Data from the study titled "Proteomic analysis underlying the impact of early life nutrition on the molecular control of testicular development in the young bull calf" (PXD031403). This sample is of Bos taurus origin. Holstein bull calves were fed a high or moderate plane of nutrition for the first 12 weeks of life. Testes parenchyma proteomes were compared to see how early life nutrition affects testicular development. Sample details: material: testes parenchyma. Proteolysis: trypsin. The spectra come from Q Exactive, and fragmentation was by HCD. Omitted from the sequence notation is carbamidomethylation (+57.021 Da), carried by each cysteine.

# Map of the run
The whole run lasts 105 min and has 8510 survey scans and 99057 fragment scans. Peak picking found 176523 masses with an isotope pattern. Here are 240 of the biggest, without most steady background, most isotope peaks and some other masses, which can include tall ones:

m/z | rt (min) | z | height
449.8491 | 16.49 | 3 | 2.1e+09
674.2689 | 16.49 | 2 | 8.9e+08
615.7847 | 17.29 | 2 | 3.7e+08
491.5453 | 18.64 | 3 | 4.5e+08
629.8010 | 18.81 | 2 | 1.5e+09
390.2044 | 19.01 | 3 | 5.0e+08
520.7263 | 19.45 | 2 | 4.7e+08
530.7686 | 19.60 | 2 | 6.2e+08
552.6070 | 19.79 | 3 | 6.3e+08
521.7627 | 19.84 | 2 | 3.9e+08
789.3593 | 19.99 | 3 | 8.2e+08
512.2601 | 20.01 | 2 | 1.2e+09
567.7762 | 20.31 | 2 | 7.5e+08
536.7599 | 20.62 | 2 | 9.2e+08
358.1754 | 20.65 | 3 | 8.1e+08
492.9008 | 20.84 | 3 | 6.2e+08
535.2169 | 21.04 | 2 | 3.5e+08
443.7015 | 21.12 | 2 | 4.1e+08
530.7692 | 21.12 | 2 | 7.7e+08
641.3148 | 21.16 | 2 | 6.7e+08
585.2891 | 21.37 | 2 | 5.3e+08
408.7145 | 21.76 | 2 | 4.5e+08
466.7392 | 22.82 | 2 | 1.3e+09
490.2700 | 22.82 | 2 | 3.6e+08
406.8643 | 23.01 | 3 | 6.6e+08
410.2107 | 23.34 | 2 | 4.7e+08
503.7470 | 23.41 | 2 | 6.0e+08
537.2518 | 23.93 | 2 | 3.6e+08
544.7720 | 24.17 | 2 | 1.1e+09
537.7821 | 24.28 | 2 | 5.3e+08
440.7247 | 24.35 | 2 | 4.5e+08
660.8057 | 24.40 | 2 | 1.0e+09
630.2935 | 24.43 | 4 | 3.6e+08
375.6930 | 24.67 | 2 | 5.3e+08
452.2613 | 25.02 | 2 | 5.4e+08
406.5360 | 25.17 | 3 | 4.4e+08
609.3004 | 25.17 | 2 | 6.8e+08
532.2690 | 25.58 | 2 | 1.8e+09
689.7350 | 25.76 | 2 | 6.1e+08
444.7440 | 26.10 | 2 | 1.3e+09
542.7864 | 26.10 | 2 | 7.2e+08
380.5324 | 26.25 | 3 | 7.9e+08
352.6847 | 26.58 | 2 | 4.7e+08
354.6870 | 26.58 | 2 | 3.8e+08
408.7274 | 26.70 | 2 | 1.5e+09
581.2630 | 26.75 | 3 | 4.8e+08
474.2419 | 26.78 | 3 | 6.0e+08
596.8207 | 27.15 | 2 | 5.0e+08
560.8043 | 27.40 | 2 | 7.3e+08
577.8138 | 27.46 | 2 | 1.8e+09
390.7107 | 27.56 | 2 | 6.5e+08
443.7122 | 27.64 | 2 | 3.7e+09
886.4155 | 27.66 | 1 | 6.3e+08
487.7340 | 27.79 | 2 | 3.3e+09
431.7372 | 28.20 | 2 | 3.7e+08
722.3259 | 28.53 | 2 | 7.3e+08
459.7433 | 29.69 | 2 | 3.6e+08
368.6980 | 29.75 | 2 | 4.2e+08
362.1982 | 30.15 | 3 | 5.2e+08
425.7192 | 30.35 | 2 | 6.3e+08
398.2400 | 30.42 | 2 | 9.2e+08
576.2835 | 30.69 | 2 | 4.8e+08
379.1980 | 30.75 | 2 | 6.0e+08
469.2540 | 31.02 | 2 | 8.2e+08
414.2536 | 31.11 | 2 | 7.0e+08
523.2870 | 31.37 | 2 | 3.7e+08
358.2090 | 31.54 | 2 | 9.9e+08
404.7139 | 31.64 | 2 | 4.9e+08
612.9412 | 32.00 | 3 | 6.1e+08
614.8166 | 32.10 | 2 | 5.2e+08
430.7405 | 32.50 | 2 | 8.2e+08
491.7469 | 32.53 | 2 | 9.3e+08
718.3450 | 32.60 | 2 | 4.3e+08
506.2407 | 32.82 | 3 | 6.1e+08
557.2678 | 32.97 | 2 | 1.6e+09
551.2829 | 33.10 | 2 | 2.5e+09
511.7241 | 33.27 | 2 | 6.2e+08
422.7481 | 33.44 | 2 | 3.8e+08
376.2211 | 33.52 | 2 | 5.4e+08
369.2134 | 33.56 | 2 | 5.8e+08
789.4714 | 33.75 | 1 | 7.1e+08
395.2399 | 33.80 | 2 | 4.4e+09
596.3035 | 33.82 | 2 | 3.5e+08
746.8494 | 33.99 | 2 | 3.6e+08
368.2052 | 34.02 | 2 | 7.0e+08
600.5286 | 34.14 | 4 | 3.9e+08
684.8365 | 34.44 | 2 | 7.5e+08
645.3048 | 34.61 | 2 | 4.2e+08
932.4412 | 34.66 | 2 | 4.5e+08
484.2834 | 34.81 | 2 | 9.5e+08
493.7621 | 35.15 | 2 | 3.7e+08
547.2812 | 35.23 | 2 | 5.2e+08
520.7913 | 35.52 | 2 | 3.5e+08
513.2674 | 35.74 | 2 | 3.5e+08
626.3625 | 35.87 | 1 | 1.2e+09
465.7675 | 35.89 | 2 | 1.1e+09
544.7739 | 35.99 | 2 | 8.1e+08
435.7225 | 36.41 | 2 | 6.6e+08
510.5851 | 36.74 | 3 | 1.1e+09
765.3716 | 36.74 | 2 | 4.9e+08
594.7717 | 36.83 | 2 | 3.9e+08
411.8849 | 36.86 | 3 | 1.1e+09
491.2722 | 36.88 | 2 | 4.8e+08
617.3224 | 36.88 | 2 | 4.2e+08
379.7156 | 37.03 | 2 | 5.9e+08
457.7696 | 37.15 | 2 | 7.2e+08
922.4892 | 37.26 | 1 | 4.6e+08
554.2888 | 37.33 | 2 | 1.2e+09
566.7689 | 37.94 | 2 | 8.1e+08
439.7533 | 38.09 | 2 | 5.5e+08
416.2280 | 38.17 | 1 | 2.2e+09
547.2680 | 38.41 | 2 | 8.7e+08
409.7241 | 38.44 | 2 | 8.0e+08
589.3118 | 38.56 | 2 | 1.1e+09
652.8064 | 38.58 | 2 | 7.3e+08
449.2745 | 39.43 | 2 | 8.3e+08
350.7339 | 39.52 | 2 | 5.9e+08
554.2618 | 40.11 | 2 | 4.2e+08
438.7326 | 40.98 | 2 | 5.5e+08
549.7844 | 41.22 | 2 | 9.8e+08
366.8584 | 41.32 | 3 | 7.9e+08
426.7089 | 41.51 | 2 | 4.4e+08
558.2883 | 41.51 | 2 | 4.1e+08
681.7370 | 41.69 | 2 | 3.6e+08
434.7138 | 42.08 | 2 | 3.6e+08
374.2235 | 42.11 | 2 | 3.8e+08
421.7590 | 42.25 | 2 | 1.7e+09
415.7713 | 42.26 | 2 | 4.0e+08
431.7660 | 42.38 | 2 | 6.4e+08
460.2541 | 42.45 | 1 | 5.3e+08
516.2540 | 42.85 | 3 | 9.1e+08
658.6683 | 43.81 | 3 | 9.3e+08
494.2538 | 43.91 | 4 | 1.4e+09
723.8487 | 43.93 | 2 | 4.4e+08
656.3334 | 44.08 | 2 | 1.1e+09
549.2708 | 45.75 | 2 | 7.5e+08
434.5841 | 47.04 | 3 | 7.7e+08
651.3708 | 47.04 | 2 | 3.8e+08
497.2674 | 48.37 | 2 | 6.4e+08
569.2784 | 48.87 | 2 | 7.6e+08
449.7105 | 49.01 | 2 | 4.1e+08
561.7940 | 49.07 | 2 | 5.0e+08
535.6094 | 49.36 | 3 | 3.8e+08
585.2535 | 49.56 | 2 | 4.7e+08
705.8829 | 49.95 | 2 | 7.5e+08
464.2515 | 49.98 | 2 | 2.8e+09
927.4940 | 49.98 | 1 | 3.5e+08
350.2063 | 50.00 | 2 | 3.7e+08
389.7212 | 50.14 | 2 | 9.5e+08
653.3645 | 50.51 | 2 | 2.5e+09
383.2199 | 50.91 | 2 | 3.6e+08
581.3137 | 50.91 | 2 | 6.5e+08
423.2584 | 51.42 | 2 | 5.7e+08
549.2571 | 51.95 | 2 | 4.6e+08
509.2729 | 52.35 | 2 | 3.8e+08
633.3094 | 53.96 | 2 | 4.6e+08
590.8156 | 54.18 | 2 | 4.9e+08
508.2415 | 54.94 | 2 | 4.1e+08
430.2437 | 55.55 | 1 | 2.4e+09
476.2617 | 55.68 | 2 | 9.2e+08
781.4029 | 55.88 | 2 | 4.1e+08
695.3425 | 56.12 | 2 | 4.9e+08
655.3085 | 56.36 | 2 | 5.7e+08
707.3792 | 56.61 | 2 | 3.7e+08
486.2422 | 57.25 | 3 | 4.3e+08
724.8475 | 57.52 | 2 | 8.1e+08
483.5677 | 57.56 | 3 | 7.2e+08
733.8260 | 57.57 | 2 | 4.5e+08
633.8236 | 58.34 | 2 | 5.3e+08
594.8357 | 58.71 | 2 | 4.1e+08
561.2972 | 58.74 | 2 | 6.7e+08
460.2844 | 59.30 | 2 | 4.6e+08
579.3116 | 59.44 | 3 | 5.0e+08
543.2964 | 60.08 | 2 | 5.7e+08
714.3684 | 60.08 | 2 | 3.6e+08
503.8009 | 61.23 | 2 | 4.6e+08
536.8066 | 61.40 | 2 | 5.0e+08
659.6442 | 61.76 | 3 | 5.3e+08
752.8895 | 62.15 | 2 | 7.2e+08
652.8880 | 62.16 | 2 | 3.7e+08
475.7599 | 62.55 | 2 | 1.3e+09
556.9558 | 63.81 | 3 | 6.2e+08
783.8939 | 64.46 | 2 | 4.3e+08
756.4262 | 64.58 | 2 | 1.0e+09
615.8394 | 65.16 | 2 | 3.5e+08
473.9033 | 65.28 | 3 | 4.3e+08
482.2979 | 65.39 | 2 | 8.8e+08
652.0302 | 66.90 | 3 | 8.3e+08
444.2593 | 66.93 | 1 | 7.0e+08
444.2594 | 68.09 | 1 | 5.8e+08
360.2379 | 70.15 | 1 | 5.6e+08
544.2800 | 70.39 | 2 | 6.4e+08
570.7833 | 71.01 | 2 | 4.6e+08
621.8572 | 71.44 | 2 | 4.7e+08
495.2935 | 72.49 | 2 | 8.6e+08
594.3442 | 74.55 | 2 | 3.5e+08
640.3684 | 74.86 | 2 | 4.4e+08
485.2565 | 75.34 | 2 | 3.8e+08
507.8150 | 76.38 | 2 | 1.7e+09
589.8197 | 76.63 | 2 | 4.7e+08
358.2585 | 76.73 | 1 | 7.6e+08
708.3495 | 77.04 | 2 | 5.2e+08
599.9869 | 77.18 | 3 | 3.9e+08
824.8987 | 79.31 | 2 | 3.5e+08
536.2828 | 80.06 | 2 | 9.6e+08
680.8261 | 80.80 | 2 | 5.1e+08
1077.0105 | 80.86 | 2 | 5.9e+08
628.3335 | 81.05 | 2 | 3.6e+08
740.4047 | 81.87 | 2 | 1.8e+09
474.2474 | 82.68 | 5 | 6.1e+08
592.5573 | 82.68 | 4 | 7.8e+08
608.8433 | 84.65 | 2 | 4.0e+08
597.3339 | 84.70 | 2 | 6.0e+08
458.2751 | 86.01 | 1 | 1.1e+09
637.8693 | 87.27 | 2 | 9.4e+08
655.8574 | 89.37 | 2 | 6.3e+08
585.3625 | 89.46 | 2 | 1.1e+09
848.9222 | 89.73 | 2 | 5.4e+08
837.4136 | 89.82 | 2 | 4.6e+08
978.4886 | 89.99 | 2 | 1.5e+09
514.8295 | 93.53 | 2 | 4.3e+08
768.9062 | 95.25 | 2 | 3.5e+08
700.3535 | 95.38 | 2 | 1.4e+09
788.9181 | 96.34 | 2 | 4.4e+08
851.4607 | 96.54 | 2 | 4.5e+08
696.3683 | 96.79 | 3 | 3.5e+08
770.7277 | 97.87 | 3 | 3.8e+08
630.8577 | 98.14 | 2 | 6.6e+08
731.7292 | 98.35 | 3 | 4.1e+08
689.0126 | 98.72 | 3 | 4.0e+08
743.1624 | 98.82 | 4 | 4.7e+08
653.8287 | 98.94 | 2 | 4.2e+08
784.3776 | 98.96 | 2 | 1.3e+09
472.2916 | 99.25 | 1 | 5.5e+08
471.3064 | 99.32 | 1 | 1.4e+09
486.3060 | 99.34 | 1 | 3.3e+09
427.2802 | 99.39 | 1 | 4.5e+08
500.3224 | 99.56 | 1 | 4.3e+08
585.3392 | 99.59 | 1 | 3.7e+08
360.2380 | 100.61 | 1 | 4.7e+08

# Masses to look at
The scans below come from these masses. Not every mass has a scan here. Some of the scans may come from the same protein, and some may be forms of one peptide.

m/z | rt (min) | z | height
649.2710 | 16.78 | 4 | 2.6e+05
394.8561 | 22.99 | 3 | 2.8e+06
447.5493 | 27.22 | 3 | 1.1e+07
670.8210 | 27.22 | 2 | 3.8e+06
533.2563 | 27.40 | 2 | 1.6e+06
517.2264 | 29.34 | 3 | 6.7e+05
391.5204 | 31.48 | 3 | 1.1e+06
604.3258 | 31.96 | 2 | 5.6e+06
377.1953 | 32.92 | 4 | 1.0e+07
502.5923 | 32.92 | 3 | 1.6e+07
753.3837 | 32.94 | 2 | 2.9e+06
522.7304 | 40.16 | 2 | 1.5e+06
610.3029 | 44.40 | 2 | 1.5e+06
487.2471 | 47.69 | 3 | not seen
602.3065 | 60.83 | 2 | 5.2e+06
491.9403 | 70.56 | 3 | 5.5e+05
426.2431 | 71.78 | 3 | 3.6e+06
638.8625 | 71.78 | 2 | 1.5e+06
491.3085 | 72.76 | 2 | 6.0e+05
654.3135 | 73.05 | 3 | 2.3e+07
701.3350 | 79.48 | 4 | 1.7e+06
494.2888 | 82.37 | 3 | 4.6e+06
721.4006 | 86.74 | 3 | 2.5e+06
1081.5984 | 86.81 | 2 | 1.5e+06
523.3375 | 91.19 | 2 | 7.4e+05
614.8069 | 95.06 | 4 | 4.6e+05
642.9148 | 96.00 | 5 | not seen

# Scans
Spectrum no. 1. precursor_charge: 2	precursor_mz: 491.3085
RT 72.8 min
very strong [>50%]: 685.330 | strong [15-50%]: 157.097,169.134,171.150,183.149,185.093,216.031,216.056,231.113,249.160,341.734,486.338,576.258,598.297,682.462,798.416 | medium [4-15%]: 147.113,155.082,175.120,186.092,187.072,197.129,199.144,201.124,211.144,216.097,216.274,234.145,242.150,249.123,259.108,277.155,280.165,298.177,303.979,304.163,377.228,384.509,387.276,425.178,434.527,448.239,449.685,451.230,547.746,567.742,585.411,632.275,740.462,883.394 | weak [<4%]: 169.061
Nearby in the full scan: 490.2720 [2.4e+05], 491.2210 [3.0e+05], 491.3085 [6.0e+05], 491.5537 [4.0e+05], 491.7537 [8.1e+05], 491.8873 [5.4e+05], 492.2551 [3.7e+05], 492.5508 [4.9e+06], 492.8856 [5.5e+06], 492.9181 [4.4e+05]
Best candidate: EGLPVVVIR [confident]
Ions assigned:
- 175.120: y1
- 387.276: y3
- 486.338: y4
- 585.411: y5
- 682.462: y6
- 341.734: y6^2
- 187.072: b2
- 169.061: b2-H2O
Probable second peptide in the scan: SPISFFER, 2+, precursor 491.75. Ions: b2 185.093, b3 298.177, y2 304.163, y3 451.230, y4 598.297, y5 685.330, y6 798.416

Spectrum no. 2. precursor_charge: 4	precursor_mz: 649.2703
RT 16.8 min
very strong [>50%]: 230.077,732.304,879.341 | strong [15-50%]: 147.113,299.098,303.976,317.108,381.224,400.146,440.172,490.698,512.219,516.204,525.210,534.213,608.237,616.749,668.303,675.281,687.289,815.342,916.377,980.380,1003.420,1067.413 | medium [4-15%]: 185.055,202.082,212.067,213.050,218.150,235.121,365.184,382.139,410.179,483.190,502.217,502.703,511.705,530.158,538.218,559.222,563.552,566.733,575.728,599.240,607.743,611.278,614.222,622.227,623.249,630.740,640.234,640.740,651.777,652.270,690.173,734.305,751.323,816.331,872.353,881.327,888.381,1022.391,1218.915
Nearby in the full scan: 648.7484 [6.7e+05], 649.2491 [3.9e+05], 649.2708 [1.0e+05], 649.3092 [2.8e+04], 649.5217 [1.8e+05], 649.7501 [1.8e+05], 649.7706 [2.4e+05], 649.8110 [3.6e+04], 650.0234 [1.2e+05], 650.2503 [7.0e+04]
Best candidate: AGDQHGGGGGGGGGAGAAGGGGGENYDDPHK [probable]
Ions assigned:
- 147.113: y1
- 381.224: y3
- 611.278: y5
- 888.381: y7
- 651.777: y13^2
- 687.289: y14^2
- 751.323: y16^2
- 815.342: y18^2
- 872.353: y20^2
- 623.249: b7
- 483.190: b13^2
- 1022.391: b14
- 511.705: b14^2
- 575.728: b16^2
- 675.281: b19^2
- 732.304: b21^2
- 502.703: b14-H2O^2
- 538.218: b15-H2O^2
- 566.733: b16-H2O^2

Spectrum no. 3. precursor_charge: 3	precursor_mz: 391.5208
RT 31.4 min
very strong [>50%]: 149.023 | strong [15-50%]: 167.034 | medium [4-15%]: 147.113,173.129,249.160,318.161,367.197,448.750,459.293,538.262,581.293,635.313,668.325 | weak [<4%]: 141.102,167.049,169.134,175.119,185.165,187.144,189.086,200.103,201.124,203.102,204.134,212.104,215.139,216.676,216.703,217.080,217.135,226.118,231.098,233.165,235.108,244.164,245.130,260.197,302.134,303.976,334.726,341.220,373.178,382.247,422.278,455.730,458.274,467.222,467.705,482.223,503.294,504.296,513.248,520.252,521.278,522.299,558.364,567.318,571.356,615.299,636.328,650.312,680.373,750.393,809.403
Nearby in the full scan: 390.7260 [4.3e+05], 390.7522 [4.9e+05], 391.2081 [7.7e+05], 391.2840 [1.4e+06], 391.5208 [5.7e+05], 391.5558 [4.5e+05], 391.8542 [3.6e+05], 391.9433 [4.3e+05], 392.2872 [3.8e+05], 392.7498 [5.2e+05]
Best candidate: FDTEEEFKK [probable]
Ions assigned:
- 147.113: y1
- 422.278: y3
- 680.373: y5
- 809.403: y6
- 455.730: y7^2
- 513.248: y8^2
- 235.108: a2

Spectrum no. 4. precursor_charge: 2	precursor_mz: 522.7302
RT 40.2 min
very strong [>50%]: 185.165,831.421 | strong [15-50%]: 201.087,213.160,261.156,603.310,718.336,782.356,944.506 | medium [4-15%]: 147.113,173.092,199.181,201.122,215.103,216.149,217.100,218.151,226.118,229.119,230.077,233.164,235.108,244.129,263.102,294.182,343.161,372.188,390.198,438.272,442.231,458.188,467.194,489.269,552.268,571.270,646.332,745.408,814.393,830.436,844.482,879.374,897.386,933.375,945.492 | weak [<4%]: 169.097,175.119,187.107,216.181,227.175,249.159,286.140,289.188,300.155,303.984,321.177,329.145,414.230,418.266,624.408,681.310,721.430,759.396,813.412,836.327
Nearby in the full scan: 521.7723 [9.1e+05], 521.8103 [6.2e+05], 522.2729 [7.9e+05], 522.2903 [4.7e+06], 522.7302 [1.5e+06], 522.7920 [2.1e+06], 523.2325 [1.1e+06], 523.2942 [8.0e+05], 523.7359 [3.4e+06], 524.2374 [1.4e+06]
Compared with scan 3, this peptide measures about 128.09 Da lighter. Recurring here: scan 3's y1. Moved by the same mass: that scan's y3 to 294.182 (y2 here), y5 to 552.268 (y4 here), y6 to 681.310 (y5 here).
Best candidate: FDTEEEFK [probable]
Ions assigned:
- 147.113: y1
- 294.182: y2
- 552.268: y4
- 681.310: y5
- 782.356: y6
- 897.386: y7
- 263.102: b2
- 879.374: y7-H2O
- 235.108: a2
Probable second peptide in the scan: VLLDNVENK, 2+, precursor 522.29. Ions: b2 213.160, y2 261.156, y3 390.198, y4 489.269, y5 603.310, y6 718.336, y7 831.421, y8 944.506

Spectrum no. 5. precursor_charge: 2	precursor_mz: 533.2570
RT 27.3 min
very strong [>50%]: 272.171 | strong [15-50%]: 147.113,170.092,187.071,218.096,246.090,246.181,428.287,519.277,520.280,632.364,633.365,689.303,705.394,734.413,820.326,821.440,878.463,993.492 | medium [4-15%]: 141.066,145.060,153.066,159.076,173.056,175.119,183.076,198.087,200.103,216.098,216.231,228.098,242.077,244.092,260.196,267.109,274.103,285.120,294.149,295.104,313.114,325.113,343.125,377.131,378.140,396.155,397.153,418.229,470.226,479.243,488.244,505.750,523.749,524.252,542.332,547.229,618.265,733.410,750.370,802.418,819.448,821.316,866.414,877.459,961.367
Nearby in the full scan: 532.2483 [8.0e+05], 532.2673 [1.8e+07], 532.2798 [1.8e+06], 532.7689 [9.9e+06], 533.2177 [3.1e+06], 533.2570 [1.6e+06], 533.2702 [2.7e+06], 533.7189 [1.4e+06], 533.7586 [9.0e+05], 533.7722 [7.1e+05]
Best candidate: AQNDVMIM[Oxidation]K [likely]; or AQNDVM[Oxidation]IMK [unlikely]
The peaks do not settle the modification site.
Ions assigned (best match):
- 147.113: y1
- 294.149: y2
- 866.414: y7
- 200.103: b2
- 802.418: y7-CH4SO
- 183.076: b2-NH3
- 524.252: precursor-H2O^2
Probable second peptide in the scan: NMMAACDPR, 2+, precursor 533.22. Ions: y1 175.119, b2 246.090, y2 272.171, b3 377.131, y4 547.229, y5 618.265, y6 689.303

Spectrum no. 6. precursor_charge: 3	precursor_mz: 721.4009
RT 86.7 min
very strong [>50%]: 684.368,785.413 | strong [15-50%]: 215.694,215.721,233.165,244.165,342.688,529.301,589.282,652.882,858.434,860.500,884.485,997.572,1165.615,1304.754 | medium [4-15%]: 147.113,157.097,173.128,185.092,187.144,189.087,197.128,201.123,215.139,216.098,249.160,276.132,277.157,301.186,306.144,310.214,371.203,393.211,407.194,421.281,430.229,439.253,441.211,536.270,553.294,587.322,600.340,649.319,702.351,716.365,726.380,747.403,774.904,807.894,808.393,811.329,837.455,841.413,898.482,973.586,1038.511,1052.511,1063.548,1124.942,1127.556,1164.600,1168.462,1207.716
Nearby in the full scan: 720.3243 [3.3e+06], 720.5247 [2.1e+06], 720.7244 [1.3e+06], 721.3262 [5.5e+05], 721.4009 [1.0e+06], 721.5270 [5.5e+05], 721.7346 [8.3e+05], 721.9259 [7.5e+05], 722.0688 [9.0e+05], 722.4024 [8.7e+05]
Best candidate: AAYPVLENPPLIVTPSQQPK [confident]
Ions assigned:
- 147.113: y1
- 244.165: y2
- 587.322: y5
- 684.368: y6
- 342.688: y6^2
- 785.413: y7
- 393.211: y7^2
- 884.485: y8
- 997.572: y9
- 1207.716: y11
- 1304.754: y12
- 652.882: y12^2
- 306.144: b3
- 858.434: b8
- 1165.615: b11
- 726.380: b7-H2O
- 841.413: b8-NH3
- 157.097: internal PS-CO
- 173.128: internal VT-CO
- 185.092: internal PS
- 197.128: internal PV
- 201.123: internal VT
- 216.098: internal SQ
- 310.214: internal PVL
- 421.281: internal PPLI
- 439.253: internal PVLE
- 441.211: internal PSQQ
- 553.294: internal PVLEN

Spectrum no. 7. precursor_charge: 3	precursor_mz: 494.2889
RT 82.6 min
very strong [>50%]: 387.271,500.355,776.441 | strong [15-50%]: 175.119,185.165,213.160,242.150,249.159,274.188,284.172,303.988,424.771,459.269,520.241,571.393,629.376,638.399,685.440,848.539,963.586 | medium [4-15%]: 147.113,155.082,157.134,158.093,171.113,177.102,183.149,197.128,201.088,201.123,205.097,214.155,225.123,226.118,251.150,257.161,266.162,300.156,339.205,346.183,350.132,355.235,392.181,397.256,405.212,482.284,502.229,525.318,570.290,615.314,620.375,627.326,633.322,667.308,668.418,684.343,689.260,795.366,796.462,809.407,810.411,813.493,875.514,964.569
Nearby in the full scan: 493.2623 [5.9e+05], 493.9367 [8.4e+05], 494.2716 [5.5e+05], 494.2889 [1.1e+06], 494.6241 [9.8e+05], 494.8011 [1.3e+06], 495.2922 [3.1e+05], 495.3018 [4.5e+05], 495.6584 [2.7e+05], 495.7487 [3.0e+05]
Best candidate: IQLYDPILQIHK [confident]
Ions assigned:
- 147.113: y1
- 284.172: y2
- 397.256: y3
- 525.318: y4
- 638.399: y5
- 848.539: y7
- 424.771: y7^2
- 482.284: y8^2
- 242.150: b2
- 355.235: b3
- 633.322: b5
- 266.162: y2-H2O
- 225.123: b2-NH3
- 615.314: b5-H2O
- 214.155: a2
- 392.181: internal LYD
- 405.212: internal QLY
- 520.241: internal QLYD

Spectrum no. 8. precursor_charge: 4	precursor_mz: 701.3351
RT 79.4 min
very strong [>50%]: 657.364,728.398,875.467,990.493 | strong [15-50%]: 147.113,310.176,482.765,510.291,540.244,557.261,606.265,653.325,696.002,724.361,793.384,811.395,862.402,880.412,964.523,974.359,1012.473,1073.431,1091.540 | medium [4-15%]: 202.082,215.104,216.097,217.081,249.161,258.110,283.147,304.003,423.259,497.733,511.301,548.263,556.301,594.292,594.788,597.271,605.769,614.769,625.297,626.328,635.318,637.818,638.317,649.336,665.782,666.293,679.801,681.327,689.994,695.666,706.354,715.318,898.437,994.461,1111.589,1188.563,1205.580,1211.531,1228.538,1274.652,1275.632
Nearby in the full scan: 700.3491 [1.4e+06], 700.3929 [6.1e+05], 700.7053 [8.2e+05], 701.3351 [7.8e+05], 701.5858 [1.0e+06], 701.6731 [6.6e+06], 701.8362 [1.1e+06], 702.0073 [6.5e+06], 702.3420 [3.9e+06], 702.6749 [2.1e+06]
Best candidate: NSDRPCDEVQEVVYFPAAVHDNLK [probable]
Ions assigned:
- 147.113: y1
- 626.328: y5
- 964.523: y9
- 482.765: y9^2
- 1111.589: y10
- 556.301: y10^2
- 1274.652: y11
- 202.082: b2
- 974.359: b8
- 1073.431: b9
Probable second peptide in the scan: VDSHTLASSNTDFAFSLYK, 3+, precursor 701.67. Ions: b2 215.104, y2 310.176, y3 423.259, y4 510.291, b5 540.244, b6 653.325, y5 657.364, b7 724.361, y6 728.398, b8 811.395, y7 875.467, y8 990.493, b10 1012.473, y9 1091.540, y10 1205.580, b12 1228.538

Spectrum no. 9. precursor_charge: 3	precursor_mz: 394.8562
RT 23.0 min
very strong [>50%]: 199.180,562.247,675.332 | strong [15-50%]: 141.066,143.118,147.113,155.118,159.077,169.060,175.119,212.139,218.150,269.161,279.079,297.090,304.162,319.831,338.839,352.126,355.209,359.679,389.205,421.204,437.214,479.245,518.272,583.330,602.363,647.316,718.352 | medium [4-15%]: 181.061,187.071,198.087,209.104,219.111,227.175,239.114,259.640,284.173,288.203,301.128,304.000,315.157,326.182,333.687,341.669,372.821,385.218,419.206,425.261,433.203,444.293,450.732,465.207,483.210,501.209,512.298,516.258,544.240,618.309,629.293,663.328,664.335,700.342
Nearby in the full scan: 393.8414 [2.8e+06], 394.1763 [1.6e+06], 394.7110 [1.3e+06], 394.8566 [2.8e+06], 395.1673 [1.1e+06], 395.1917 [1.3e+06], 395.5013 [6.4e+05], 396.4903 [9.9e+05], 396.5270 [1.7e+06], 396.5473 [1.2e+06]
Best candidate: FANDKAMSGNK [possible]
Ions assigned:
- 147.113: y1
- 219.111: b2
- 647.316: b6
- 433.203: b8^2
- 718.352: y7-NH3
- 359.679: y7-NH3^2
- 629.293: b6-H2O
- 315.157: b6-H2O^2

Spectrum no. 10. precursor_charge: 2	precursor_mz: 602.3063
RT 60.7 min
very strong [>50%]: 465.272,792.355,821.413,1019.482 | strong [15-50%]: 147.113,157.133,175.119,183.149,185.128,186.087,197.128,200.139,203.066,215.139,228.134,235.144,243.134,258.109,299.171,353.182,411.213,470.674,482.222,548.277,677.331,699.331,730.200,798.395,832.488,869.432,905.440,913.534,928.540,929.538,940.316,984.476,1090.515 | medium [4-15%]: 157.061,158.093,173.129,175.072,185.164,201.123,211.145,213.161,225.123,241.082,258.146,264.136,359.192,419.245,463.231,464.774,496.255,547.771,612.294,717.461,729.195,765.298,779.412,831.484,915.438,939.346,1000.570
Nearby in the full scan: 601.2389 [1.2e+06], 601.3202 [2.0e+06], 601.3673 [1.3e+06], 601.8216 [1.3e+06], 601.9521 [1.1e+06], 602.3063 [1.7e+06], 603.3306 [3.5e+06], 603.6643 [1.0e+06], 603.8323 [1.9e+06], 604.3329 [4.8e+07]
Best candidate: LANIDEEMLR [confident]
Ions assigned:
- 175.119: y1
- 419.245: y3
- 677.331: y5
- 792.355: y6
- 905.440: y7
- 1019.482: y8
- 1090.515: y9
- 185.128: b2
- 299.171: b3
- 158.093: y1-NH3
- 157.133: a2

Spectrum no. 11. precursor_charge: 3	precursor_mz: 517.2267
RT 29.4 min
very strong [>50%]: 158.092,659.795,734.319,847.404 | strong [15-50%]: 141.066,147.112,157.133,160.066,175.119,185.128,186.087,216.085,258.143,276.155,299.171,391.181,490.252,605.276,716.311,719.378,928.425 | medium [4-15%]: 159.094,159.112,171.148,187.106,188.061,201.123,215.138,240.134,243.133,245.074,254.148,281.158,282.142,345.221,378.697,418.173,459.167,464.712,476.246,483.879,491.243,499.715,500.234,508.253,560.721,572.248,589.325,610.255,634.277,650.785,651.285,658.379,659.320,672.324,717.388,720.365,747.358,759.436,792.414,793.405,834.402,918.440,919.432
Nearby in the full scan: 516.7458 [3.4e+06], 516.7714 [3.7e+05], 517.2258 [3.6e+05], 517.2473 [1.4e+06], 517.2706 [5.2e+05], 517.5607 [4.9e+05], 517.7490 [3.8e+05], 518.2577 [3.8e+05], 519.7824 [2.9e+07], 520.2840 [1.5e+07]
Best candidate: unassigned
Seems to contain ions of: NALEDVDEK, 2+, precursor 516.75. Ions: y1 147.112, b2 186.087, y2 276.155, b3 299.171, y3 391.181, y4 490.252, y5 605.276, y6 734.319, y7 847.404, y8 918.440

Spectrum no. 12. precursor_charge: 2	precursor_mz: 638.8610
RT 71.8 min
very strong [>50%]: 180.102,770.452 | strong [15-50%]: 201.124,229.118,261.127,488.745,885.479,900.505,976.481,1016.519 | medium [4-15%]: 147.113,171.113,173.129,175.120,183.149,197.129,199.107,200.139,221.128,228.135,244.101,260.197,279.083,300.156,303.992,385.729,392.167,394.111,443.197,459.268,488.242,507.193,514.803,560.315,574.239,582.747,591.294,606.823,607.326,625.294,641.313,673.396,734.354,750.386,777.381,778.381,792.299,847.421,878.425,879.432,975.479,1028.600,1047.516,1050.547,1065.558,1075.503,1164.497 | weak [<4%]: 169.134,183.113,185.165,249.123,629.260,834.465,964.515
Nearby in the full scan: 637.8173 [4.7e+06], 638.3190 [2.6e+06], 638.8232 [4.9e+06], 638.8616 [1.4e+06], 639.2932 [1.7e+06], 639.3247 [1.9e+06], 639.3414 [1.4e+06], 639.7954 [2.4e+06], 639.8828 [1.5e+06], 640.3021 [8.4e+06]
Best candidate: TFKPIDLSDLK [probable]
Ions assigned:
- 147.113: y1
- 260.197: y2
- 900.505: y8
- 1028.600: y9
- 514.803: y9^2
- 249.123: b2
- 885.479: b8-NH3
- 221.128: a2
Probable second peptide in the scan: DLAPTWEDLSK, 2+, precursor 637.82. Ions: b2 229.118, b3 300.156, y6 777.381, y7 878.425, y8 975.479

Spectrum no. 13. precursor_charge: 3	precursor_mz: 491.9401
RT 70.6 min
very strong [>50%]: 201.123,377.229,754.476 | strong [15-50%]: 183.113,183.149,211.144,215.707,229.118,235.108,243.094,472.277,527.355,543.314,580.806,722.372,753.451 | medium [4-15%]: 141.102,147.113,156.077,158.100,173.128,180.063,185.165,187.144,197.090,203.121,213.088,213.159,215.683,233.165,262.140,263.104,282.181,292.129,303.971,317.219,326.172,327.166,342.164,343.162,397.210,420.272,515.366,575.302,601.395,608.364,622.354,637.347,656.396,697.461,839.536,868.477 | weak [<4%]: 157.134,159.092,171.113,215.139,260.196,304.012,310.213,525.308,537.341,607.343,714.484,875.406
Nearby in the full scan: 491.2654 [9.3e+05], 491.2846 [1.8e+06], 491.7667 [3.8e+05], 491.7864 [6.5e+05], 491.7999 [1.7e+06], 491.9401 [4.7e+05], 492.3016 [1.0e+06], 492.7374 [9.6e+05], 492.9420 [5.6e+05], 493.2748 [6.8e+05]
Best candidate: VTLPDFNGDVRIK [possible]
Ions assigned:
- 147.113: y1
- 260.196: y2
- 515.366: y4
- 580.806: y10^2
- 637.347: y11^2
- 201.123: b2
- 183.113: b2-H2O
- 173.128: a2
Probable second peptide in the scan: IDPLAPLDK, 2+, precursor 491.28. Ions: b2 229.118, y2 262.140, b3 326.172, y4 472.277, y5 543.314, b6 607.343, y6 656.396, y7 753.451, y8 868.477

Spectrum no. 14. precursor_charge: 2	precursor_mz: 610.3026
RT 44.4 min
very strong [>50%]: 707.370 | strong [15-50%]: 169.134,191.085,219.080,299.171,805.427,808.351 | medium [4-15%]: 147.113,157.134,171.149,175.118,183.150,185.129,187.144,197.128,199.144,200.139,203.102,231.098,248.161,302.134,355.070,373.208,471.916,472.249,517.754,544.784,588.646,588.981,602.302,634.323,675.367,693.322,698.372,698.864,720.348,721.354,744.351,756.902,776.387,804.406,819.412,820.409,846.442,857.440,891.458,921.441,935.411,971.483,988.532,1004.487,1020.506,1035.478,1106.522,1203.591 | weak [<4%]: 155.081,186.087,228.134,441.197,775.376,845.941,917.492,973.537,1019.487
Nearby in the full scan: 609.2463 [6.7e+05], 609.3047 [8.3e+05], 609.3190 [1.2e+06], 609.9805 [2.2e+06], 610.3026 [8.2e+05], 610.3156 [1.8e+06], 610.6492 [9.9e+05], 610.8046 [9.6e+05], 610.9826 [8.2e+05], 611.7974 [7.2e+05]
Compared with scan 10, the neutral mass is about 15.99 Da heavier. The peaks in common include scan 10's b2, b3 and y1. Moved by the same mass: scan 10's y5 to 693.322, y6 to 808.351, y7 to 921.441, y8 to 1035.478, y9 to 1106.522.
Best candidate: LANIDEEM[Oxidation]LR [confident]
Ions assigned:
- 175.118: y1
- 693.322: y5
- 808.351: y6
- 921.441: y7
- 1035.478: y8
- 1106.522: y9
- 185.129: b2
- 299.171: b3
- 744.351: y6-CH4SO
- 857.440: y7-CH4SO
- 971.483: y8-CH4SO
- 157.134: a2

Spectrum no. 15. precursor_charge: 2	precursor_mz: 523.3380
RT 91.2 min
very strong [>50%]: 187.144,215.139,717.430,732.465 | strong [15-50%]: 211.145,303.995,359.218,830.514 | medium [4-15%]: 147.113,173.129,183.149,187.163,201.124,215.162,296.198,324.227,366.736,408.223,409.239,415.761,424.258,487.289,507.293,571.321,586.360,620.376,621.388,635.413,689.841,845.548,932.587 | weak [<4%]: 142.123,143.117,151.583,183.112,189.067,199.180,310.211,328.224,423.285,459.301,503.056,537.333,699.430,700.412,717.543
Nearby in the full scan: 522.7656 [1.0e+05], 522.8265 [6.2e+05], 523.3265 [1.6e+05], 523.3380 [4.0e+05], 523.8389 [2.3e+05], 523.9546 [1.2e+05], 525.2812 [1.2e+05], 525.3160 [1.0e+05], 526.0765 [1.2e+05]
Best candidate: LSIPIIYVK [confident]
Ions assigned:
- 147.113: y1
- 409.239: y3
- 635.413: y5
- 732.465: y6
- 366.736: y6^2
- 845.548: y7
- 423.285: y7^2
- 932.587: y8
- 201.124: b2
- 183.112: b2-H2O
- 296.198: b3-H2O
- 173.129: a2
- 324.227: internal IPI
- 487.289: internal PIIY
- 586.360: internal PIIYV
Probable second peptide in the scan: TILPLVNFK, 2+, precursor 522.83. Ions: b2 215.139, b3 328.224, y3 408.223, y4 507.293, y5 620.376, y6 717.430, y7 830.514

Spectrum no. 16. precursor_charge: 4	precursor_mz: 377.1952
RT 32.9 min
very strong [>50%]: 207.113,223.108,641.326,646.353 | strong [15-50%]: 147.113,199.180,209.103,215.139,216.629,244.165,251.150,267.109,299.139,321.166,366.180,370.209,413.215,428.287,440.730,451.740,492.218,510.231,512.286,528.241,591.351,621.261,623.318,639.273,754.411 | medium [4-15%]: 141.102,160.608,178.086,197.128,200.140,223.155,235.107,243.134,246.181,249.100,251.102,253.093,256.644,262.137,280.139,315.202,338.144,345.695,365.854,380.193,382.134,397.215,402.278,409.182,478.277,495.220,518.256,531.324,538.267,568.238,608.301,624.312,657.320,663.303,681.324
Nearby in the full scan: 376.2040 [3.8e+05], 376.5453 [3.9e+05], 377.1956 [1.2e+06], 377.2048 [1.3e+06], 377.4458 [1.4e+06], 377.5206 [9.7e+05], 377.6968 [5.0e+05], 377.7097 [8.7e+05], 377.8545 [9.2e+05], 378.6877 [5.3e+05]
Best candidate: AAHETEIILDHEK [confident]
Ions assigned:
- 147.113: y1
- 413.215: y3
- 207.113: y3^2
- 528.241: y4
- 641.326: y5
- 321.166: y5^2
- 754.411: y6
- 280.139: b3
- 409.182: b4
- 510.231: b5
- 639.273: b6
- 623.318: y5-H2O
- 492.218: b5-H2O
- 621.261: b6-H2O
- 538.267: b10-H2O^2
- 338.144: internal AHE
- 382.134: internal DHE
- 495.220: internal LDHE

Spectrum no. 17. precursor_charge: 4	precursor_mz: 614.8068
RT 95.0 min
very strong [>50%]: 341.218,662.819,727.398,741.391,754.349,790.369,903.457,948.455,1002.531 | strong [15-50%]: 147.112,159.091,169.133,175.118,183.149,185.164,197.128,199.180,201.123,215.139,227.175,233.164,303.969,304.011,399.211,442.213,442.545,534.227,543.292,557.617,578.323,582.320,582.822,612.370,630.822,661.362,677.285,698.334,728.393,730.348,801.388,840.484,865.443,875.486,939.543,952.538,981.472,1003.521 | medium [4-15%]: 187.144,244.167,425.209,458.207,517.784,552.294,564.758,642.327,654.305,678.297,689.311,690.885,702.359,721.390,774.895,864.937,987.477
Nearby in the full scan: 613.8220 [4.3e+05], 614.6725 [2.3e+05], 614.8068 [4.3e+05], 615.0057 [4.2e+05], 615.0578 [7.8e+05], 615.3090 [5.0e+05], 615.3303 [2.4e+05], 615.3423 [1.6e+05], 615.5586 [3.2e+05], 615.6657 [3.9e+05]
Best candidate: DDRFPVAFLAPVM[Oxidation]NLPEEHSR [confident]
Ions assigned:
- 175.118: y1
- 399.211: y3
- 754.349: y6
- 981.472: y8
- 564.758: y9^2
- 662.819: y11^2
- 442.213: y11^3
- 698.334: y12^2
- 534.227: b4
- 730.348: b6
- 801.388: b7
- 948.455: b8
- 425.209: y7-H2O^2
- 630.822: y11-CH4SO^2
- 654.305: y11-NH3^2
- 702.359: a6
- 458.207: internal PVM[Oxidation]N
- 442.545: y11^3 13C

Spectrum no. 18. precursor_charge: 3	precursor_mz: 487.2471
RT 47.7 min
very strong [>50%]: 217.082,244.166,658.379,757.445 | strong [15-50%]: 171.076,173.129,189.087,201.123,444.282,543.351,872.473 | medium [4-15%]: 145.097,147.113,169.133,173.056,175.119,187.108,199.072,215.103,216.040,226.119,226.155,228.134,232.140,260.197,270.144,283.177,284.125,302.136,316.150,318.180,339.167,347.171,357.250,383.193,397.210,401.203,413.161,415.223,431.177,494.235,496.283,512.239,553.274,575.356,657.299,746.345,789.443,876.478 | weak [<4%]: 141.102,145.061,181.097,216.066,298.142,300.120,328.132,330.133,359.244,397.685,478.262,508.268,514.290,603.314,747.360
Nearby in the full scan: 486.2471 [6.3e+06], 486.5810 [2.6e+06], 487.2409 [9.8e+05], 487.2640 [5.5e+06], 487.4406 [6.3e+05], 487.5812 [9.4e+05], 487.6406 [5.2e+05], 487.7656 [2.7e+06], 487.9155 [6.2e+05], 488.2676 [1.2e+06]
Best candidate: SLEEEKLEEEPK [likely]
Ions assigned:
- 147.113: y1
- 244.166: y2
- 187.108: y3^2
- 316.150: y5^2
- 872.473: y7
- 201.123: b2
- 415.223: b7^2
- 226.155: y2-H2O
- 173.129: a2
Probable second peptide in the scan: TDVDVSLPK, 2+, precursor 487.26. Ions: b2 217.082, y3 357.250, b4 431.177, y4 444.282, y5 543.351, y6 658.379, y7 757.445

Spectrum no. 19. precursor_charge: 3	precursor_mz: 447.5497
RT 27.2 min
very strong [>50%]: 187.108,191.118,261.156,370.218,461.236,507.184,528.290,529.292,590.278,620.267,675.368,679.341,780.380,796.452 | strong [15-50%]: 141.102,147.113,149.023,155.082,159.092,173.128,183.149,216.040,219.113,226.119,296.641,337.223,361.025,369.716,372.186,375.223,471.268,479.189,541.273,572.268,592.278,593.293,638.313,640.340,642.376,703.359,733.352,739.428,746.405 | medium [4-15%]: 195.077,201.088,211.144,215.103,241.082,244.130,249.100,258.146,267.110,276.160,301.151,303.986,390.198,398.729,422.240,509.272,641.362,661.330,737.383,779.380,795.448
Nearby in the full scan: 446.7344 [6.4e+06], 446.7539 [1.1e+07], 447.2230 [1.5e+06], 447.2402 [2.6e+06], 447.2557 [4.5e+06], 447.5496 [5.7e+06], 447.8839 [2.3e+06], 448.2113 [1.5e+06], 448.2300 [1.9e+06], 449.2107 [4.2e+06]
Best candidate: EEEHILEAENK [confident]
Ions assigned:
- 147.113: y1
- 261.156: y2
- 390.198: y3
- 461.236: y4
- 590.278: y5
- 703.359: y6
- 244.130: y2-NH3
- 372.186: y3-H2O
- 572.268: y5-H2O
- 241.082: b2-H2O
- 507.184: b4-H2O
- 620.267: b5-H2O
- 733.352: b6-H2O

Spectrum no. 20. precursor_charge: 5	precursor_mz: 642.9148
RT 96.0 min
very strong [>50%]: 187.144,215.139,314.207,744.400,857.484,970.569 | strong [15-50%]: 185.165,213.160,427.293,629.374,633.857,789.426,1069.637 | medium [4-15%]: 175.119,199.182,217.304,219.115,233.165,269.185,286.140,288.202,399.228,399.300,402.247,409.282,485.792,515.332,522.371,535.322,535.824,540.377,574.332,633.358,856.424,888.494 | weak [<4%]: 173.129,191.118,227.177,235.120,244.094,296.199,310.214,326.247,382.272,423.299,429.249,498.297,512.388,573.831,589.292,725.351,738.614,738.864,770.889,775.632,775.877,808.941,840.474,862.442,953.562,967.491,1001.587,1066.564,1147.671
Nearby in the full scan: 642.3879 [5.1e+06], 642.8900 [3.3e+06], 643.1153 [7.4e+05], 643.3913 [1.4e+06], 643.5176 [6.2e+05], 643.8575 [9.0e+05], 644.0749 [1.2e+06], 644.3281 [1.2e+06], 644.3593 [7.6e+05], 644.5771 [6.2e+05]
Best candidate: not identified
Seems to contain ions of: TLVLLDNLNLR, 2+, precursor 642.39. Ions: y1 175.119, b2 215.139, y2 288.202, b3 314.207, y3 402.247, b4 427.293, y4 515.332, b5 540.377, y5 629.374, y6 744.400, y7 857.484, y8 970.569, y9 1069.637

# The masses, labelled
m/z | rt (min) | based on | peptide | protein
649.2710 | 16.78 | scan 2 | AGDQHGGGGGGGGGAGAAGGGGGENYDDPHK | HNRNPL
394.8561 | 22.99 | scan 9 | FANDKAMSGNK (uncertain) | DNAH12, if the peptide is right
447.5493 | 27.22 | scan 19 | EEEHILEAENK | BCAP29
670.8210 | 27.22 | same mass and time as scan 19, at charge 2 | EEEHILEAENK | BCAP29
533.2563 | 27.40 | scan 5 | AQNDVMIM[Oxidation]K (site uncertain) | BCAP29
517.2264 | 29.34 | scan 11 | unlabelled | -
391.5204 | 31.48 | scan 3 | FDTEEEFKK | RARS1
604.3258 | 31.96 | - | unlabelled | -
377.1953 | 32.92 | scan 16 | AAHETEIILDHEK | RARS1
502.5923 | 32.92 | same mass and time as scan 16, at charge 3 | AAHETEIILDHEK | RARS1
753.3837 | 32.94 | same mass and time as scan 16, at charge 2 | AAHETEIILDHEK | RARS1
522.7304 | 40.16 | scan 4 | FDTEEEFK | RARS1
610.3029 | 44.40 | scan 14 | LANIDEEM[Oxidation]LR | RARS1
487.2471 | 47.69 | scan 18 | SLEEEKLEEEPK (uncertain) | DNAH12, if the peptide is right
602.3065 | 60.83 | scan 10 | LANIDEEMLR | RARS1
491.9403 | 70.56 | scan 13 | VTLPDFNGDVRIK (uncertain) | LBP, if the peptide is right
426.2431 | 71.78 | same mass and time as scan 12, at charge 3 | TFKPIDLSDLK | MCRIP1
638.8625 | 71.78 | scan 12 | TFKPIDLSDLK | MCRIP1
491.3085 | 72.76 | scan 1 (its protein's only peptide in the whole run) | EGLPVVVIR | CTU2 (rests on one peptide)
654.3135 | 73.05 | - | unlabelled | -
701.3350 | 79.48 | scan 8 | NSDRPCDEVQEVVYFPAAVHDNLK | SCRN3
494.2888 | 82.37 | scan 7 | IQLYDPILQIHK | LBP
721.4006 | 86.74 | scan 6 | AAYPVLENPPLIVTPSQQPK | RARS1
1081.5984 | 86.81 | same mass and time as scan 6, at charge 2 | AAYPVLENPPLIVTPSQQPK | RARS1
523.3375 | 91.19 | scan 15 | LSIPIIYVK | GSK3A
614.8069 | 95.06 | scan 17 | DDRFPVAFLAPVM[Oxidation]NLPEEHSR | LBP
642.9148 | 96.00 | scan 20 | unlabelled | -

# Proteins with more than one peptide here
- Scans 3, 4, 6, 10, 14 and 16: 5 peptides of Arginine--tRNA ligase, cytoplasmic (RARS1, A7YW98). These scans cover residues 90-109, 280-288, 547-556 and 558-570 of its 660 residues.
- Scans 5 and 19: 2 peptides of B-cell receptor-associated protein 29 (BCAP29, Q32KL9). These scans cover residues 168-178 and 201-209 of its 240 residues.
- Scans 7 and 17: 2 peptides of Lipopolysaccharide-binding protein (LBP, Q2TBI0). These scans cover residues 255-275 and 456-467 of its 481 residues. Scan 13 may belong here too.